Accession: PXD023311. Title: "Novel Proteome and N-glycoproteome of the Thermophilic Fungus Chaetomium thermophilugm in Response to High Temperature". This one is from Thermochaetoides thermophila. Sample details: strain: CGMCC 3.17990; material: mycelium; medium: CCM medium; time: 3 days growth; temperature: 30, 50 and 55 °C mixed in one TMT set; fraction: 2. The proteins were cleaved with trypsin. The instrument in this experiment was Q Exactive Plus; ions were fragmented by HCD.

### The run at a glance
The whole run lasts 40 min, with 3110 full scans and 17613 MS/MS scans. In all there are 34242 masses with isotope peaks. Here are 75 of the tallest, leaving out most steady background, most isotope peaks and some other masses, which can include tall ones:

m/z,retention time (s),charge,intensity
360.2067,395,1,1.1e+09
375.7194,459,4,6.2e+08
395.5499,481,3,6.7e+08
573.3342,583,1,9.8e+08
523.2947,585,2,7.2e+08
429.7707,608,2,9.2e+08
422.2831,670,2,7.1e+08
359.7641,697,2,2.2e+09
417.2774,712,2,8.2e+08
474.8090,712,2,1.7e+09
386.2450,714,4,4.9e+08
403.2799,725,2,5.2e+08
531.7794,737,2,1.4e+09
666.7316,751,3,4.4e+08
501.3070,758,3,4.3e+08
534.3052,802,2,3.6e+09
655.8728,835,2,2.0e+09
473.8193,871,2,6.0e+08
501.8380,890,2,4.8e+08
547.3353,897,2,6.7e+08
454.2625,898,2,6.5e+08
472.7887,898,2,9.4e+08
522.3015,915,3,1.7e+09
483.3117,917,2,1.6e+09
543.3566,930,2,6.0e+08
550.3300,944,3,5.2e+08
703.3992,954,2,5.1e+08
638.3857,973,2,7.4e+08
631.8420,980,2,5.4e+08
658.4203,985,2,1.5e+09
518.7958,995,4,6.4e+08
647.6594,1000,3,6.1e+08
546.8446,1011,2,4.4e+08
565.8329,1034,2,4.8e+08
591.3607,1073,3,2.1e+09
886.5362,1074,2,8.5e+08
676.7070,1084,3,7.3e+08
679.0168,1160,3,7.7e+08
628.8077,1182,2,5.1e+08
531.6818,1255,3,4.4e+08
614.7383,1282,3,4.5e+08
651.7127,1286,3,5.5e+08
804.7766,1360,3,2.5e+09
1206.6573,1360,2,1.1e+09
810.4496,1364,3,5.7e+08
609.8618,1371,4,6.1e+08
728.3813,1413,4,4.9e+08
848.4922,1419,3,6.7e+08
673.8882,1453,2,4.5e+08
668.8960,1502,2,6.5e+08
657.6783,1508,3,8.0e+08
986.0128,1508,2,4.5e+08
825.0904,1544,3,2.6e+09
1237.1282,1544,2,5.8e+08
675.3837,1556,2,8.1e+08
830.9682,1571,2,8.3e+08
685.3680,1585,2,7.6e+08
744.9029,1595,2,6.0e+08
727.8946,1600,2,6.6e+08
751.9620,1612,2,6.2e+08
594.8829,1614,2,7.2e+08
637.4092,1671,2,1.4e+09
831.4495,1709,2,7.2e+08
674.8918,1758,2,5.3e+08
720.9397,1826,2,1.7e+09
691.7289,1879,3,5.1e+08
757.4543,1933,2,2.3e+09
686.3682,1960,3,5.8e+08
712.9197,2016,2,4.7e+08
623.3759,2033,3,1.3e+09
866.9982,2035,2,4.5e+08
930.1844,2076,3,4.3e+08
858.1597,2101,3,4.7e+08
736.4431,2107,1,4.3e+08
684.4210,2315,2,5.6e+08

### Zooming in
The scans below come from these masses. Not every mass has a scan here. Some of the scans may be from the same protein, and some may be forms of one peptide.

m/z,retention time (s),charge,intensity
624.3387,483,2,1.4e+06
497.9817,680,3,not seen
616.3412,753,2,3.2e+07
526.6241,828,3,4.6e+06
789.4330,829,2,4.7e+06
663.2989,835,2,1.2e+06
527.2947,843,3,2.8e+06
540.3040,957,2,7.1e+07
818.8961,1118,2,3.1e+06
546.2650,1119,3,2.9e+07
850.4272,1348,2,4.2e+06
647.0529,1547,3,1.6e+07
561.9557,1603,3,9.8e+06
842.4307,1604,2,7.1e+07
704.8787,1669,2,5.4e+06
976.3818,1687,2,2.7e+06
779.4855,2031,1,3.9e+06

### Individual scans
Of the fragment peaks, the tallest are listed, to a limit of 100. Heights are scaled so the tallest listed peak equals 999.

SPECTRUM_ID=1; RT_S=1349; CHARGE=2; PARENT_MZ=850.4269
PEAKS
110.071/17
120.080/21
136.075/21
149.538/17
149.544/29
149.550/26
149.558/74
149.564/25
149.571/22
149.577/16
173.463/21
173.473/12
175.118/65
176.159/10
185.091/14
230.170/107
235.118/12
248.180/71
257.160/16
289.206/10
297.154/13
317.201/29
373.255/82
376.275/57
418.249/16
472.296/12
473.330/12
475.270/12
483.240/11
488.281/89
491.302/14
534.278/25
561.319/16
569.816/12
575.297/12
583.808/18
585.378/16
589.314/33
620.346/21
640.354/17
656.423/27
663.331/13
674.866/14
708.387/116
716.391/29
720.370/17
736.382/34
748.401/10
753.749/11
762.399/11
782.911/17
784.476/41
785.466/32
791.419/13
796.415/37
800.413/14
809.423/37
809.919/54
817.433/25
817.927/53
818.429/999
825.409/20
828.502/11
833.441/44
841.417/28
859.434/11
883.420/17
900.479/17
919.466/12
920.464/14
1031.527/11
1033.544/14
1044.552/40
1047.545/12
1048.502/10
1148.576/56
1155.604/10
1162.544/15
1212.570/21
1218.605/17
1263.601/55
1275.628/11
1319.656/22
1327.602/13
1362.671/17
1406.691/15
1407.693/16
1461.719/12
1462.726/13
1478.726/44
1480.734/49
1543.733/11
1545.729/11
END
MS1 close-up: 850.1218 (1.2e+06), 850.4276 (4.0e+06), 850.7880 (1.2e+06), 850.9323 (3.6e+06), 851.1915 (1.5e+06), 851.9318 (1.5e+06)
Assigned peaks: y1 +R (175.118), y3 +VV (373.255), y4 +D (488.281), y6 +LD (716.391), y7 +T (817.433), b1 +[+229.1629]-S (317.201), b2 +T (418.249), b3 +G (475.270), b4 +N (589.314), b5 +F (736.382), b6 +M[+15.9949] (883.420), b9 +TLD (1212.570), b10 +D (1327.602), y2-NH3 (257.160), y7-NH3 (800.413), y8-CH4SO (900.479), y9-CH4SO (1047.545), y11-CH4SO (1218.605), y12-CH4SO (1319.656), b7-CH4SO (920.464), b8-CH4SO (1033.544), b9-CH4SO (1148.576), b10-CH4SO (1263.601), b11-CH4SO (1362.671), a1 (289.206), a4 (561.319), a5 (708.387), precursor-CH4SO²⁺ (818.429), precursor-H2O²⁺ (841.417), immonium F (120.080), intact tag (230.170)
Candidate peptides:
#1 [+229.1629]-STGNFM[+15.9949]TLDDVVR - 99%

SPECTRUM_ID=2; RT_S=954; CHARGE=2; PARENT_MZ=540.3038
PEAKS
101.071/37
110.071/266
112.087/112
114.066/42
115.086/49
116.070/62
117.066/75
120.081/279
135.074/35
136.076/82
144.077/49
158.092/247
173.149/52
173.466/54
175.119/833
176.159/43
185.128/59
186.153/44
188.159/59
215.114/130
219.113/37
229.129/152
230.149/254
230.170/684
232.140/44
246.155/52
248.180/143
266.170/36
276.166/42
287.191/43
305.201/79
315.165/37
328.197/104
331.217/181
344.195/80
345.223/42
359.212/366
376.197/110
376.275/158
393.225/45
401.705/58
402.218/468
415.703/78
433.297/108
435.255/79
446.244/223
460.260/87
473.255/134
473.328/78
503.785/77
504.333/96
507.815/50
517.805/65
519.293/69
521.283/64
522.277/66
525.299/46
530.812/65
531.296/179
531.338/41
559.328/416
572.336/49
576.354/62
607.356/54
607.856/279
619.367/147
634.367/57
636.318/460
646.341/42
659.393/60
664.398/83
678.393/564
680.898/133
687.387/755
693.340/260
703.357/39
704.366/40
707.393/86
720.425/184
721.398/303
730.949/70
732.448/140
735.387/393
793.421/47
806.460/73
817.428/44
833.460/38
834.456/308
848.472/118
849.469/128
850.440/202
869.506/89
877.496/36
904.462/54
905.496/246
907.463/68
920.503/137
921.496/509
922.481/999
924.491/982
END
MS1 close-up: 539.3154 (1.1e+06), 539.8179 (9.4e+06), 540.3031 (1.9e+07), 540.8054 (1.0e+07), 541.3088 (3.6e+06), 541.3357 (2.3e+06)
Assigned peaks: y1 +R (175.119), y2 +A (246.155), y3 +F (393.225), y4 +Q (521.283), y5 +I (634.367), y6 +S (721.398), b1 +[+229.1629]-E (359.212), b2 +S (446.244), b3 +I (559.328), b4 +Q (687.387), b5 +F (834.456), b6 +A (905.496), y1-NH3 (158.092), y2-NH3 (229.129), y3-NH3 (376.197), y6-NH3 (704.366), b5-NH3 (817.428), a1 (331.217), a3 (531.338), a4 (659.393), a5 (806.460), a6 (877.496), precursor-H2O²⁺ (531.296), immonium Q (101.071), immonium R-NH3 (112.087), immonium F (120.081), intact tag (230.170)
Candidate peptides:
#1 [+229.1629]-ESIQFAR - 90%

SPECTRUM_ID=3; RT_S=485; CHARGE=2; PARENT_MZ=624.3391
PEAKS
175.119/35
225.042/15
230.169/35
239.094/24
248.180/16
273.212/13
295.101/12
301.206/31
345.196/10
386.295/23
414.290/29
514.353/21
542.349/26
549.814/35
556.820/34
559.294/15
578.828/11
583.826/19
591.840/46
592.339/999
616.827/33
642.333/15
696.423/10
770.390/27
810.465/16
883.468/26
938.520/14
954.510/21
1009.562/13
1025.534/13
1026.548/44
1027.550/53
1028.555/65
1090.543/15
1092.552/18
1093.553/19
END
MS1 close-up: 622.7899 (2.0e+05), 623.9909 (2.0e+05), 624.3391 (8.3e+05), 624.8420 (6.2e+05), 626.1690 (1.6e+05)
Assigned peaks: y1 +R (175.119), y5 (559.294), b1 +[+229.1629]-A (301.206), b2 +I (414.290), b3 +Q (542.349), y6-CH4SO (642.333), y7-CH4SO (770.390), y8-CH4SO (883.468), b5-CH4SO (696.423), b6-CH4SO (810.465), b7-CH4SO (938.520), b8-CH4SO (1009.562), a1 (273.212), a2 (386.295), a3 (514.353), precursor-CH4SO²⁺ (592.339), intact tag (230.169)
Candidate peptides:
#1 [+229.1629]-AIQM[+15.9949]ANQAR - 90%

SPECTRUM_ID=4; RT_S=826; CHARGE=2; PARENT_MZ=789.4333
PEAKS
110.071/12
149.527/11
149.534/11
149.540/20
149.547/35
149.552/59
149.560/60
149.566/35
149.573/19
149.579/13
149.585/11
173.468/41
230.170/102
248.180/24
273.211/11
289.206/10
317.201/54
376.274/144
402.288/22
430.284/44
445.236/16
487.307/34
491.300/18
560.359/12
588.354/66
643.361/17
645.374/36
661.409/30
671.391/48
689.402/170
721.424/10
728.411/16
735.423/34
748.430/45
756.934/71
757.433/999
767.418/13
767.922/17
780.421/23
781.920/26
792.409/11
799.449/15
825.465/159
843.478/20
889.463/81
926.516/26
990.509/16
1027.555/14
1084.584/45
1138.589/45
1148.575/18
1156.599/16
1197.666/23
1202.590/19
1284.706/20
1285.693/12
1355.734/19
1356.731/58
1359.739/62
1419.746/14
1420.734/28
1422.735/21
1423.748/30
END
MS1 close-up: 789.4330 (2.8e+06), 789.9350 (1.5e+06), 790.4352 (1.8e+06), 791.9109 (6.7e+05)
Assigned peaks: y1 +K[+229.1629] (376.274), y2 +D (491.300), y5 +GPM[+15.9949] (792.409), y6 +P (889.463), y6²⁺ (445.236), y7 +T (990.509), y9 +GT (1148.575), b1 +[+229.1629]-S (317.201), b2 +L (430.284), b3 +G (487.307), b4 +T (588.354), b5 +T (689.402), b7 +PG (843.478), b10 +PM[+15.9949]D (1202.590), y5-CH4SO (728.411), y7-CH4SO (926.516), y8-CH4SO (1027.555), y9-CH4SO (1084.584), y10-CH4SO (1197.666), b5-H2O (671.391), b7-H2O (825.465), b10-CH4SO (1138.589), a1 (289.206), a2 (402.288), a4 (560.359), a5 (661.409), precursor-CH4SO²⁺ (757.433), precursor-H2O²⁺ (780.421), intact tag (230.170)
Candidate peptides:
#1 [+229.1629]-SLGTTPGPM[+15.9949]DK[+229.1629] - 99%

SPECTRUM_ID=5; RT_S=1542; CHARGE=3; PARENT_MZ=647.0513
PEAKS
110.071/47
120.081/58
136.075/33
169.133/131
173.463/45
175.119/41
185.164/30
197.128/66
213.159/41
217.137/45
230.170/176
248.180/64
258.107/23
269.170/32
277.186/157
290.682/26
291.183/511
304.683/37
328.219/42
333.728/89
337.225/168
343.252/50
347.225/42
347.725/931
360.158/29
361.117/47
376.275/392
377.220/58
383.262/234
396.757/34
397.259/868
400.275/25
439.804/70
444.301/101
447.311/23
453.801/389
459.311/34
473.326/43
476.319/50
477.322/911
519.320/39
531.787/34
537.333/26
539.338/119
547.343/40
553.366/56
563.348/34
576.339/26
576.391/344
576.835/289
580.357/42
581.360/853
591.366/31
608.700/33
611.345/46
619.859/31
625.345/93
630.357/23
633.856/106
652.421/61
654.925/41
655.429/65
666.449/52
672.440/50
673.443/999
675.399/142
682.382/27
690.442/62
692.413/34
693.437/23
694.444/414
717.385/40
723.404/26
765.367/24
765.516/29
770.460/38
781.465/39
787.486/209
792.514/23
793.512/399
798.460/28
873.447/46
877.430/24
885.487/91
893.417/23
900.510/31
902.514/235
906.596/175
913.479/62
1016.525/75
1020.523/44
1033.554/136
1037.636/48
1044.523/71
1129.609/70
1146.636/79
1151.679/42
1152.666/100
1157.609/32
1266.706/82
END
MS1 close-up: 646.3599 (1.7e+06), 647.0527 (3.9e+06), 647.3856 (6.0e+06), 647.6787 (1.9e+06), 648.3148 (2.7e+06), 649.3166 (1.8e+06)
Assigned peaks: y1 +K[+229.1629] (376.275), y2 +T (477.322), y3 +V (576.391), y4 +P (673.443), y4²⁺ (337.225), y5 +N (787.486), y6 +D (902.514), y7 +M (1033.554), y8 +L (1146.636), b1 +[+229.1629]-L (343.252), b2 +T (444.301), b3 +H (581.360), b3²⁺ (291.183), b4 +L (694.444), b4²⁺ (347.725), b5 +V (793.512), b5²⁺ (397.259), b6 +L (906.596), b6²⁺ (453.801), b7 +M (1037.636), b7²⁺ (519.320), b8 +D (1152.666), b8²⁺ (576.835), b9 +N (1266.706), b9²⁺ (633.856), b10²⁺ +P (682.382), y2-H2O (459.311), y4-H2O (655.429), y4-H2O²⁺ (328.219), y5-NH3 (770.460), y6-NH3 (885.487), y7-NH3 (1016.525), y8-NH3 (1129.609), b3-H2O (563.348), b9-NH3²⁺ (625.345), b11-NH3²⁺ (723.404), a3 (553.366), a4 (666.449), a5 (765.516), int. PV-CO (169.133), int. LV-CO (185.164), int. PV (197.128), int. LV (213.159), int. LMD (360.158), int. MDN (361.117), immonium H (110.071), intact tag (230.170)
Candidate peptides:
#1 [+229.1629]-LTHLVLMDNPVTK[+229.1629] - 99%

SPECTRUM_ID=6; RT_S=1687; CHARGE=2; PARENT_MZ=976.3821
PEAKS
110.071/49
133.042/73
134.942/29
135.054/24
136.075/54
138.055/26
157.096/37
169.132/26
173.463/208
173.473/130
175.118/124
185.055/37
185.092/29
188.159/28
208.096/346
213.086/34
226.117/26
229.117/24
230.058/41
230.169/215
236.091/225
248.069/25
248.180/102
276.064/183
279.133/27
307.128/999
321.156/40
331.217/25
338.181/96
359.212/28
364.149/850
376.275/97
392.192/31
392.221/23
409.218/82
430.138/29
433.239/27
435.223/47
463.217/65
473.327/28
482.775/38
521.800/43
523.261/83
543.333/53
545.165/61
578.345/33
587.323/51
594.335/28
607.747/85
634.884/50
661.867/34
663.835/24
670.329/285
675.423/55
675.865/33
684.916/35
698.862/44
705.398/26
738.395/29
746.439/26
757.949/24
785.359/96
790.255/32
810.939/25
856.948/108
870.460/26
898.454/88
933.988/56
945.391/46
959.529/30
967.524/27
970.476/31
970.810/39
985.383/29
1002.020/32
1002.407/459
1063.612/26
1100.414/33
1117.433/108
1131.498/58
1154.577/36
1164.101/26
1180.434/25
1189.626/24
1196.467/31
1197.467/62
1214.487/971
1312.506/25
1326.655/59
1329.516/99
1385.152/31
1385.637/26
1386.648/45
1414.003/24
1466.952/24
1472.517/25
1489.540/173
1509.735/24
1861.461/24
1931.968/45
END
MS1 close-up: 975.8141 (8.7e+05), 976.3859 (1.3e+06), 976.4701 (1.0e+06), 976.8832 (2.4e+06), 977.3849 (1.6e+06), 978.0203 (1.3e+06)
Assigned peaks: -
Candidate peptides: no confident match

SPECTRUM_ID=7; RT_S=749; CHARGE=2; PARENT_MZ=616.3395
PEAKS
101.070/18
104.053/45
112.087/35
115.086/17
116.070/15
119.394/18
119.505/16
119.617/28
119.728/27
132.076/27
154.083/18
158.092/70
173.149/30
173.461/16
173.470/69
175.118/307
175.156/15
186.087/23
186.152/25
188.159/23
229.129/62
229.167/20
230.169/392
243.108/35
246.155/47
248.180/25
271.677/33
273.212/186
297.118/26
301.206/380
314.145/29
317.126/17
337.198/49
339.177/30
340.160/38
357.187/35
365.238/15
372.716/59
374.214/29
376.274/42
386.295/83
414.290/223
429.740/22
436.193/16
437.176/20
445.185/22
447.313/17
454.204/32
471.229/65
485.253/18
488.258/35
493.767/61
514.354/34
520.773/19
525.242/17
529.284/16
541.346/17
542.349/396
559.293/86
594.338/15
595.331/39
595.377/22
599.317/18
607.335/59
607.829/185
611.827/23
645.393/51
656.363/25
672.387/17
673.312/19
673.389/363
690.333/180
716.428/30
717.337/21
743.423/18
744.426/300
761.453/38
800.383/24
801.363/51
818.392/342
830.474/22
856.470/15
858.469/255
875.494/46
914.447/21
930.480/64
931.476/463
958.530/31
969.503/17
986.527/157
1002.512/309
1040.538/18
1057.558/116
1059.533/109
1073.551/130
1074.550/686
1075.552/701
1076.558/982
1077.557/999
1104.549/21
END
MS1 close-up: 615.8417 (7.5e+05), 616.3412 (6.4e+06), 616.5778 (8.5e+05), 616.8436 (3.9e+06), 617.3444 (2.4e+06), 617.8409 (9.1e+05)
Compared with scan 3, the neutral mass is about 16.00 Da lighter. The peaks in common include that scan's b1, b2, b3, y1 and y5.
Assigned peaks: y1 +R (175.118), y2 +A (246.155), y3 +Q (374.214), y4 +N (488.258), y5 +A (559.293), y6 +M (690.333), y7 +Q (818.392), y8 +I (931.476), b1 +[+229.1629]-A (301.206), b2 +I (414.290), b3 +Q (542.349), b4 +M (673.389), b5 +A (744.426), b6 +N (858.469), b7 +Q (986.527), b8 +A (1057.558), y1-NH3 (158.092), y2-NH3 (229.129), y3-NH3 (357.187), y4-NH3 (471.229), y6-NH3 (673.312), y7-NH3 (801.363), y8-NH3 (914.447), b4-NH3 (656.363), b7-NH3 (969.503), b8-NH3 (1040.538), a1 (273.212), a2 (386.295), a3 (514.354), a4 (645.393), a5 (716.428), a6 (830.474), a7 (958.530), precursor-H2O²⁺ (607.335), precursor-NH3²⁺ (607.829), int. AN (186.087), int. NQ (243.108), int. ANQ (314.145), int. MAN (317.126), int. QMAN (445.185), immonium Q (101.070), immonium M (104.053), immonium R-NH3 (112.087), intact tag (230.169)
Candidate peptides:
#1 [+229.1629]-AIQMANQAR - 99%

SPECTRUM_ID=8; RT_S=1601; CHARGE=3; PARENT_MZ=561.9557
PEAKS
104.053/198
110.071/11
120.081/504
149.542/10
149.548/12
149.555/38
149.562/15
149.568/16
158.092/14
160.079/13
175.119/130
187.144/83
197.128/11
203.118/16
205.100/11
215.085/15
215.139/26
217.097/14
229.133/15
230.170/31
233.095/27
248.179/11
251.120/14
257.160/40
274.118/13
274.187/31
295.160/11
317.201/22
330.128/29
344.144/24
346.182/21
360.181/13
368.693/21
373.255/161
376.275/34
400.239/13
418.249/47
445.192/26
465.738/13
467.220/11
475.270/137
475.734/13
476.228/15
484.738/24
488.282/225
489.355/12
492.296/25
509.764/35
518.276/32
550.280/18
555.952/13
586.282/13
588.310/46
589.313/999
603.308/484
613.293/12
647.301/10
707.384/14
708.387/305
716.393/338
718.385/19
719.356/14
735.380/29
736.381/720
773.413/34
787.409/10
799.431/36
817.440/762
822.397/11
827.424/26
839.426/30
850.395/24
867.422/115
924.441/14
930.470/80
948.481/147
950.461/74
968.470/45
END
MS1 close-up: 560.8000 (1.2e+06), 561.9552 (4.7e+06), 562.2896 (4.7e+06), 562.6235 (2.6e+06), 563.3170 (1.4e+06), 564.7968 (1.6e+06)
Relative to scan 1, the neutral mass is about 15.99 Da lighter. The peaks in common include scan 1's b3, b4, b5, y1, y3, y4, y6 and y7. Moved by the same mass: that scan's b6 to 867.422.
Assigned peaks: y1 +R (175.119), y2 +V (274.187), y3 +V (373.255), y4 +D (488.282), y5 +D (603.308), y6 +L (716.393), y7 +T (817.440), y8 +M (948.481), b1 +[+229.1629]-S (317.201), b2 +T (418.249), b3 +G (475.270), b4 +N (589.313), b5 +F (736.381), b6 +M (867.422), b7 +T (968.470), y1-NH3 (158.092), y2-NH3 (257.160), y5-NH3 (586.282), y7-H2O (799.431), y8-H2O (930.470), y8-H2O²⁺ (465.738), b2-H2O (400.239), b5-NH3 (719.356), b6-NH3 (850.395), b7-H2O (950.461), a5 (708.387), a6 (839.426), precursor-H2O³⁺ (555.952), int. TL-CO (187.144), int. TL-H2O (197.128), int. MT-CO (205.100), int. MT-H2O (215.085), int. TL (215.139), int. MT (233.095), int. DDV (330.128), int. LDD (344.144), int. TLDD (445.192), immonium M (104.053), immonium F (120.081), intact tag (230.170)
Candidate peptides:
#1 [+229.1629]-STGNFMTLDDVVR - 99%

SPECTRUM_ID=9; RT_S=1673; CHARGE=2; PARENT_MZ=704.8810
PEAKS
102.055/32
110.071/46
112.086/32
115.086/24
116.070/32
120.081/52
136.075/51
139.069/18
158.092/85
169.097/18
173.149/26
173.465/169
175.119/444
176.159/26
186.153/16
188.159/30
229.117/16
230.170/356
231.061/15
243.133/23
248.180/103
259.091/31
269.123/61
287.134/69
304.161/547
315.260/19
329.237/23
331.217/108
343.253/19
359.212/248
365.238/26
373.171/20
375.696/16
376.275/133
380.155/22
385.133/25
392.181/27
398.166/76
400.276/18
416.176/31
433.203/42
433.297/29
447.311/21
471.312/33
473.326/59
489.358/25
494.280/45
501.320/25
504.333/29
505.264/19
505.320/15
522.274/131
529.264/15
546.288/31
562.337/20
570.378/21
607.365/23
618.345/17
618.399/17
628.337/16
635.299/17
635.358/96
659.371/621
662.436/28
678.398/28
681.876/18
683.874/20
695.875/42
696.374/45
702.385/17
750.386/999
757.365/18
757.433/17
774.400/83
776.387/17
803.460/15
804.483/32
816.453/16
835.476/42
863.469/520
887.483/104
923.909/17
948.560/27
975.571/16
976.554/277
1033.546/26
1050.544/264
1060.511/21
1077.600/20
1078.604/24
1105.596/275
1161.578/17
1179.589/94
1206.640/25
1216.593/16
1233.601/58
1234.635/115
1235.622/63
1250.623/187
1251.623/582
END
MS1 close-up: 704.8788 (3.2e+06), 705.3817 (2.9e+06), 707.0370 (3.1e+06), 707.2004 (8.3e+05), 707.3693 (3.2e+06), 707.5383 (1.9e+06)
Assigned peaks: y1 +R (175.119), y2 +E (304.161), y3 +E (433.203), y4 +I (546.288), y5 +L (659.371), y6 +D (774.400), y7 +L (887.483), y8 +Y (1050.544), b1 +[+229.1629]-E (359.212), b2 +Y (522.274), b3 +L (635.358), b4 +D (750.386), b5 +L (863.469), b6 +I (976.554), b7 +E (1105.596), b8 +E (1234.635), y1-NH3 (158.092), y2-NH3 (287.134), y3-NH3 (416.176), y4-NH3 (529.264), y6-NH3 (757.365), a1 (331.217), a2 (494.280), a3 (607.365), a5 (835.476), a6 (948.560), a7 (1077.600), a8 (1206.640), precursor-H2O²⁺ (695.875), int. LD (229.117), int. IE (243.133), int. EE (259.091), int. YLD (392.181), int. YLDL (505.264), immonium E (102.055), immonium R-NH3 (112.086), immonium Y (136.075), intact tag (230.170), precursor-H2O²⁺ iso1 (696.374), a7 iso1 (1078.604)
Candidate peptides:
#1 [+229.1629]-EYLDLIEER - 99%

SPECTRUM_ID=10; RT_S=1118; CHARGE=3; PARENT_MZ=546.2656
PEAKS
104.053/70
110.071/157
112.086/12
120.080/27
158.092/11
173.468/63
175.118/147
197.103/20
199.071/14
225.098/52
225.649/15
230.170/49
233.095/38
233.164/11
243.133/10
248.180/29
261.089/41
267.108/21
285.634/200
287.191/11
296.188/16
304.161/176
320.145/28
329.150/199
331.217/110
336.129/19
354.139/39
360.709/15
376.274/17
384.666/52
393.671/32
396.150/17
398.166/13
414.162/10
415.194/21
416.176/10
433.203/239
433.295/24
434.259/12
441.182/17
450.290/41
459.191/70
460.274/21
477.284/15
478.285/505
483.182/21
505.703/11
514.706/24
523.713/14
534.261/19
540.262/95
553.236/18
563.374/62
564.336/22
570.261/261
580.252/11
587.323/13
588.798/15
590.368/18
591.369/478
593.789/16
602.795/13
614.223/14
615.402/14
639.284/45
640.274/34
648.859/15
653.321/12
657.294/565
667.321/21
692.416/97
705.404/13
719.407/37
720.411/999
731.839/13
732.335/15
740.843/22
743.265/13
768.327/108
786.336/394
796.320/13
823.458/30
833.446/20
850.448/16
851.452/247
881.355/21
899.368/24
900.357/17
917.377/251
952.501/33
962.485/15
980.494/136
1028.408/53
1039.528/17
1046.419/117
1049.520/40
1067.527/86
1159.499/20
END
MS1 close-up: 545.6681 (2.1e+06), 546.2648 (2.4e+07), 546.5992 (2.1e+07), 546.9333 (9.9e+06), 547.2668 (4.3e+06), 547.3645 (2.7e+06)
Assigned peaks: y1 +R (175.118), y2 +E (304.161), y3 +E (433.203), y4 +H (570.261), y4²⁺ (285.634), y5 +S (657.294), y5²⁺ (329.150), y6 +E (786.336), y6²⁺ (393.671), y7 +M (917.377), y7²⁺ (459.191), y8 +E (1046.419), y8²⁺ (523.713), y9 +L (1159.499), y9²⁺ (580.252), b1 +[+229.1629]-T (331.217), b2 +F (478.285), b3 +L (591.369), b4 +E (720.411), b5 +M (851.452), b6 +E (980.494), b7 +S (1067.527), b8²⁺ +H (602.795), b9²⁺ +E (667.321), b10²⁺ +E (731.839), y1-NH3 (158.092), y3-H2O (415.194), y3-NH3 (416.176), y4-NH3 (553.236), y5-H2O (639.284), y5-H2O²⁺ (320.145), y6-H2O (768.327), y6-H2O²⁺ (384.666), y7-H2O (899.368), y7-NH3 (900.357), y8-H2O (1028.408), y8-H2O²⁺ (514.706), b2-H2O (460.274), b5-H2O (833.446), b6-H2O (962.485), b7-H2O (1049.520), b8-H2O²⁺ (593.789), a2 (450.290), a3 (563.374), a4 (692.416), a5 (823.458), a6 (952.501), a7 (1039.528), precursor-H2O³⁺ (540.262), int. SH-CO (197.103), int. SH (225.098), int. EM-CO (233.095), int. LE (243.133), int. EM (261.089), int. HE (267.108), int. ESH-H2O (336.129), int. ESH (354.139), int. HEE (396.150), int. ESHE (483.182), immonium M (104.053), immonium H (110.071), immonium R-NH3 (112.086), immonium F (120.080), intact tag (230.170), b10²⁺ iso1 (732.335)
Candidate peptides:
#1 [+229.1629]-TFLEMESHEER - 99%

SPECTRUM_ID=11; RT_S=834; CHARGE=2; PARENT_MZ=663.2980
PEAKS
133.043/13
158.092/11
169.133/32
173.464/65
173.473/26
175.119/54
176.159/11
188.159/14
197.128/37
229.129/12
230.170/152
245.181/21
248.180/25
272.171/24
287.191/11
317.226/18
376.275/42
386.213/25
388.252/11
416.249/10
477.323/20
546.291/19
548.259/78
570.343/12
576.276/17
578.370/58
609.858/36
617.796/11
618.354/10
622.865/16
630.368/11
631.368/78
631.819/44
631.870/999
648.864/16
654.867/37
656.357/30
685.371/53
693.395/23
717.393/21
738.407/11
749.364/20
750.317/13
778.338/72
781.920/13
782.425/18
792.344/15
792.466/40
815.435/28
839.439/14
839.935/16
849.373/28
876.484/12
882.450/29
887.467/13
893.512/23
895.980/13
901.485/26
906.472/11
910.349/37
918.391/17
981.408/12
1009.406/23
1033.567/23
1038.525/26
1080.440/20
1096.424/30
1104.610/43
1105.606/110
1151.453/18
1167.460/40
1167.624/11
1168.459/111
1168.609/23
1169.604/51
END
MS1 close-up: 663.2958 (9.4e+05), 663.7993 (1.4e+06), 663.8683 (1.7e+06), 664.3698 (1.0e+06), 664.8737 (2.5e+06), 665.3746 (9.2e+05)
Assigned peaks: y1 +R (175.119), y5 (548.259), y7 +SD (750.317), y8 +C[+57.0215] (910.349), b1 +[+229.1629]-W (416.249), b2 +C[+57.0215] (576.276), b4 +SD (778.338), b5 +A (849.373), b6 +C[+57.0215] (1009.406), b7 +A (1080.440), y1-NH3 (158.092), y2-NH3 (229.129), a1 (388.252), a6 (981.408), immonium C(cam) (133.043), intact tag (230.170)
Candidate peptides:
#1 [+229.1629]-WC[+57.0215]SDAC[+57.0215]AAR - 90%

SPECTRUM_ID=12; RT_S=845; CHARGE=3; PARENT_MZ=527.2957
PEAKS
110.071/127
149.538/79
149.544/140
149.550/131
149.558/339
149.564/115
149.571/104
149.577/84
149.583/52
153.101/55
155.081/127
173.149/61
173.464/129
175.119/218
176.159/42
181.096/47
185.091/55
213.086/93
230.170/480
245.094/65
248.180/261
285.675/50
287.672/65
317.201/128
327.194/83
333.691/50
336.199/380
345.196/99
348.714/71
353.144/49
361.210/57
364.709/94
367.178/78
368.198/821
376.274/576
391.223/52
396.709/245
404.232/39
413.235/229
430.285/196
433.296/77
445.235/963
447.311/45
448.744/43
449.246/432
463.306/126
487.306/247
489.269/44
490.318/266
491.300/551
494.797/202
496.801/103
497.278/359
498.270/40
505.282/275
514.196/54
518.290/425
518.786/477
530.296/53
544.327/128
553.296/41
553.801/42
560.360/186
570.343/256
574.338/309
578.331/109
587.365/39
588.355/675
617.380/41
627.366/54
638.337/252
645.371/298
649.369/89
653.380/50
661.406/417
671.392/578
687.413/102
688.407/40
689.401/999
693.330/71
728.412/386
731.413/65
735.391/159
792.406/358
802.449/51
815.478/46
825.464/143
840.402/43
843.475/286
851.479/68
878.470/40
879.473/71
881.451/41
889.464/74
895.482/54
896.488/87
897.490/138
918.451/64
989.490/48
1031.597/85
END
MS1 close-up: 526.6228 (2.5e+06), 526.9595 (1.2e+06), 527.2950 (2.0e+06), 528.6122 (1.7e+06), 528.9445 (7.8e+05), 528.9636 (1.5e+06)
Assigned peaks: y1 +K[+229.1629] (376.274), y2 +D (491.300), y3 +M[+15.9949] (638.337), y4 +P (735.391), y4²⁺ (368.198), y5 +G (792.406), y5²⁺ (396.709), y6 +P (889.464), y6²⁺ (445.235), b1 +[+229.1629]-S (317.201), b2 +L (430.285), b3 +G (487.306), b4 +T (588.355), b5 +T (689.401), b7 +PG (843.475), y3-CH4SO (574.338), y4-CH4SO²⁺ (336.199), y5-CH4SO (728.412), y5-CH4SO²⁺ (364.709), y6-CH4SO²⁺ (413.235), b4-H2O (570.343), b5-H2O (671.392), b7-H2O (825.464), a4 (560.360), a5 (661.406), a7 (815.478), int. PG (155.081), int. PM[+15.9949] (245.094), int. PGPM[+15.9949]D (514.196), intact tag (230.170)
Candidate peptides:
#1 [+229.1629]-SLGTTPGPM[+15.9949]DK[+229.1629] at M+2 - 99%

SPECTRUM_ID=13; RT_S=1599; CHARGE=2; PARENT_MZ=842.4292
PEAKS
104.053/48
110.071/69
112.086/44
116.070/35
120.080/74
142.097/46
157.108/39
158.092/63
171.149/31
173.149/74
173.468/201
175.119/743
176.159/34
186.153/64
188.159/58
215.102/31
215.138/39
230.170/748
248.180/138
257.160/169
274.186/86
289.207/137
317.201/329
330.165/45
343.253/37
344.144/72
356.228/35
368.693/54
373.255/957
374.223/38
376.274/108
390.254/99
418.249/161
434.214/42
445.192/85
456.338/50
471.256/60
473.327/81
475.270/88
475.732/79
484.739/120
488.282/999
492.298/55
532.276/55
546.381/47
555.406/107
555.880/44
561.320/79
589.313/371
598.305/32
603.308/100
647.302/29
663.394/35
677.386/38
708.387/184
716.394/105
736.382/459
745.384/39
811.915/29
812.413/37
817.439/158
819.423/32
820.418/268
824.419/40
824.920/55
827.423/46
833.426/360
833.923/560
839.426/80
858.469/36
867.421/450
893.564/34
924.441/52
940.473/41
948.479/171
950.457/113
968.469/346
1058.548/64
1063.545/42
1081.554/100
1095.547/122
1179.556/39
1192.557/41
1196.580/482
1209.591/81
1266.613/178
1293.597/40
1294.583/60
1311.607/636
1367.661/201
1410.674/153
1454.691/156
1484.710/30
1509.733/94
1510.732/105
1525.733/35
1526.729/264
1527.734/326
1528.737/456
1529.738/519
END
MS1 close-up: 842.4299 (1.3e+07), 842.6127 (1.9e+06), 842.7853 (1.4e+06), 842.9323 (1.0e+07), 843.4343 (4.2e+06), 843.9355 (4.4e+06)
Same neutral mass as scan 8, in a different charge state and at about the same time. The peaks in common include scan 8's y1, y2, y3, y4, y5, y6, y7 and y8.
Assigned peaks: y1 +R (175.119), y2 +V (274.186), y3 +V (373.255), y4 +D (488.282), y5 +D (603.308), y6 +L (716.394), y7 +T (817.439), y8 +M (948.479), y9 +F (1095.547), y10 +N (1209.591), y11 +G (1266.613), y12 +T (1367.661), b1 +[+229.1629]-S (317.201), b2 +T (418.249), b3 +G (475.270), b4 +N (589.313), b5 +F (736.382), b6 +M (867.421), b7 +T (968.469), b8 +L (1081.554), b9 +D (1196.580), b10 +D (1311.607), b11 +V (1410.674), b12 +V (1509.733), y1-H2O (157.108), y1-NH3 (158.092), y2-NH3 (257.160), y3-NH3 (356.228), y4-NH3 (471.256), y10-NH3 (1192.557), b7-H2O (950.457), b8-H2O (1063.545), b9-NH3 (1179.556), b10-H2O (1293.597), b10-NH3 (1294.583), a1 (289.207), a2 (390.254), a4 (561.320), a5 (708.387), a6 (839.426), a7 (940.473), precursor-H2O²⁺ (833.426), precursor-NH3²⁺ (833.923), int. DV (215.102), int. TL (215.138), int. TLD (330.165), int. LDD (344.144), int. TLDD (445.192), immonium M (104.053), immonium R-NH3 (112.086), immonium F (120.080), intact tag (230.170), b12 iso1 (1510.732)
Candidate peptides:
#1 [+229.1629]-STGNFMTLDDVVR - 99%

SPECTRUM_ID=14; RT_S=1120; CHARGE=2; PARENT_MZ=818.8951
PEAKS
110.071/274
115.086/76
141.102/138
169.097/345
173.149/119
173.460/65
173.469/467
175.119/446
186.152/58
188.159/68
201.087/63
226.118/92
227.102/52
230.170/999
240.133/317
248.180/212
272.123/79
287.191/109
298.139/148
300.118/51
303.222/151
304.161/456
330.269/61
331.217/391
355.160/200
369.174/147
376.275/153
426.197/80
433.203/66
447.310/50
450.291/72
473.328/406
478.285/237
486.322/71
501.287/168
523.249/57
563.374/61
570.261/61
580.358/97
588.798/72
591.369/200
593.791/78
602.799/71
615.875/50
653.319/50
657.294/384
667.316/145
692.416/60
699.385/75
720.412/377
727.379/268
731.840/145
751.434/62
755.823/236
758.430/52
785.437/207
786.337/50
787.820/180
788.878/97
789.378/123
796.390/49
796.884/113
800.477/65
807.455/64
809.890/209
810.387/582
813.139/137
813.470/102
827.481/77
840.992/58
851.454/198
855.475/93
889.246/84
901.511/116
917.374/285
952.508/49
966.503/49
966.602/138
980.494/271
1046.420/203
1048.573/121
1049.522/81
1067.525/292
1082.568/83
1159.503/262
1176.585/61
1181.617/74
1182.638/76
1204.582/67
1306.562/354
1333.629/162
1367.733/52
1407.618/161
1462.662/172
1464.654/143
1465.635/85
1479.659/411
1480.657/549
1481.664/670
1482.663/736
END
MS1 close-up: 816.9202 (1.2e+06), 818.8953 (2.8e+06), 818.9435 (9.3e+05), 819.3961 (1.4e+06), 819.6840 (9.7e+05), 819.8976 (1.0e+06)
The same neutral mass as scan 10, in a different charge state and at about the same time. The peaks in common include that scan's y2, y3, y4, y5, y6, y7, y8 and y9.
Assigned peaks: y1 +R (175.119), y2 +E (304.161), y3 +E (433.203), y4 +H (570.261), y5 +S (657.294), y6 +E (786.337), y7 +M (917.374), y8 +E (1046.420), y9 +L (1159.503), y10 +F (1306.562), b1 +[+229.1629]-T (331.217), b2 +F (478.285), b3 +L (591.369), b4 +E (720.412), b5 +M (851.454), b6 +E (980.494), b7 +S (1067.525), b8 +H (1204.582), b8²⁺ (602.799), b9 +E (1333.629), b9²⁺ (667.316), b10 +E (1462.662), b10²⁺ (731.840), b7-H2O (1049.522), b8-H2O²⁺ (593.791), a1 (303.222), a2 (450.291), a3 (563.374), a4 (692.416), a8 (1176.585), precursor-H2O²⁺ (809.890), precursor-NH3²⁺ (810.387), immonium H (110.071), intact tag (230.170)
Candidate peptides:
#1 [+229.1629]-TFLEMESHEER - 99%

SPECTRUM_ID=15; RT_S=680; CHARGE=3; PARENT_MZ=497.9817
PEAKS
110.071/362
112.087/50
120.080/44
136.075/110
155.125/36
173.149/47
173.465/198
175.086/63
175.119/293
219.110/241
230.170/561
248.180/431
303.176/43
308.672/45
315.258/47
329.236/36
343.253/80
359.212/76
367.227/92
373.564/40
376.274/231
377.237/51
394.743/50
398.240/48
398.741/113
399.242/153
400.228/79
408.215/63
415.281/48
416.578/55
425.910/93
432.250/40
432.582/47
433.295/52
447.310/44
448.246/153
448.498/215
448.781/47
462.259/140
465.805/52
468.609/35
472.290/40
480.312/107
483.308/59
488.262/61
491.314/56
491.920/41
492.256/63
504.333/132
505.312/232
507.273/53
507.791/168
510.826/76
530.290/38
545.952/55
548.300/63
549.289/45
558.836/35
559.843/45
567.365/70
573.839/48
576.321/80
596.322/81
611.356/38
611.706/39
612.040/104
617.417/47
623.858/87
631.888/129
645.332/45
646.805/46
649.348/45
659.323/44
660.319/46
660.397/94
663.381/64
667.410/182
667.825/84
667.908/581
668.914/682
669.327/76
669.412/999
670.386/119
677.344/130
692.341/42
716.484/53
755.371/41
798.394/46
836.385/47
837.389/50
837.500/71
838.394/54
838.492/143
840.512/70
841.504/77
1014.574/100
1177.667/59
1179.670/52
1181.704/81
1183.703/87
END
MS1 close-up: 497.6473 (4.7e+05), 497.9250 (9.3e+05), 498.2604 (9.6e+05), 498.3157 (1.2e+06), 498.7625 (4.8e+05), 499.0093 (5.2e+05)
Assigned peaks: y1 +K[+229.1629] (376.274), y2 +E (505.312), y4 +GT (663.381), y5²⁺ +K[+229.1629] (510.826), y6²⁺ +L (567.365), b1 +[+229.1629]-E (359.212), b2 +L (472.290), b3²⁺ +K[+229.1629] (415.281), b6²⁺ +GTE (558.836), intact tag (230.170)
Candidate peptides:
#1 [+229.1629]-ELK[+229.1629]GTEK[+229.1629] - 60%

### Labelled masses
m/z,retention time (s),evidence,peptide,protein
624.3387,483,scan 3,[+229.1629]-AIQM[+15.9949]ANQAR,Coatomer subunit delta (G0S6I4)
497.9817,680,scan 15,[+229.1629]-ELK[+229.1629]GTEK[+229.1629] (uncertain),"leucine--tRNA ligase (G0S1Z5), if the peptide is right"
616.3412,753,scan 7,[+229.1629]-AIQMANQAR,Coatomer subunit delta (G0S6I4)
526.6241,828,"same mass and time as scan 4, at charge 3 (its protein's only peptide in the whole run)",[+229.1629]-SLGTTPGPM[+15.9949]DK[+229.1629],uracil phosphoribosyltransferase (G0S6M2) (rests on one peptide)
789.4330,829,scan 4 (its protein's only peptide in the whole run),[+229.1629]-SLGTTPGPM[+15.9949]DK[+229.1629],uracil phosphoribosyltransferase (G0S6M2) (rests on one peptide)
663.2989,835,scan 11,[+229.1629]-WC[+57.0215]SDAC[+57.0215]AAR,RNA polymerase II subunit B1 CTD phosphatase RPAP2 homolog (G0S870)
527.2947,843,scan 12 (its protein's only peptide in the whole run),[+229.1629]-SLGTTPGPM[+15.9949]DK[+229.1629] at M+2,uracil phosphoribosyltransferase (G0S6M2) (rests on one peptide)
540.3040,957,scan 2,[+229.1629]-ESIQFAR,leucine--tRNA ligase (G0S1Z5)
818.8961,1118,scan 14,[+229.1629]-TFLEMESHEER,Coatomer subunit delta (G0S6I4)
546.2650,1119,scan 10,[+229.1629]-TFLEMESHEER,Coatomer subunit delta (G0S6I4)
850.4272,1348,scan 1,[+229.1629]-STGNFM[+15.9949]TLDDVVR,leucine--tRNA ligase (G0S1Z5)
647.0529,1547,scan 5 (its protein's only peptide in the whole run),[+229.1629]-LTHLVLMDNPVTK[+229.1629],U2 small nuclear ribonucleoprotein A' (G0S6F0) (rests on one peptide)
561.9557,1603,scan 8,[+229.1629]-STGNFMTLDDVVR,leucine--tRNA ligase (G0S1Z5)
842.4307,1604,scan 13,[+229.1629]-STGNFMTLDDVVR,leucine--tRNA ligase (G0S1Z5)
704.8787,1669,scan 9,[+229.1629]-EYLDLIEER,RNA polymerase II subunit B1 CTD phosphatase RPAP2 homolog (G0S870)
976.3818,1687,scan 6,unknown,-
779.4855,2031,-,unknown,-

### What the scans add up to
- Scans 1, 2, 8 and 13: 2 peptides of leucine--tRNA ligase (CTHT_0015400, G0S1Z5, Chaetomium thermophilum). These scans cover residues 757-769 and 918-924 of its 1121 residues. Scan 15 may belong here too.
- Scans 3, 7, 10 and 14: 2 peptides of Coatomer subunit delta (CTHT_0026330, G0S6I4, Chaetomium thermophilum). These scans cover residues 132-142 and 345-353 of its 513 residues.
- Scans 9 and 11: 2 peptides of RNA polymerase II subunit B1 CTD phosphatase RPAP2 homolog (CTHT_0037780, G0S870, Chaetomium thermophilum). These scans cover residues 166-174 and 212-220 of its 374 residues.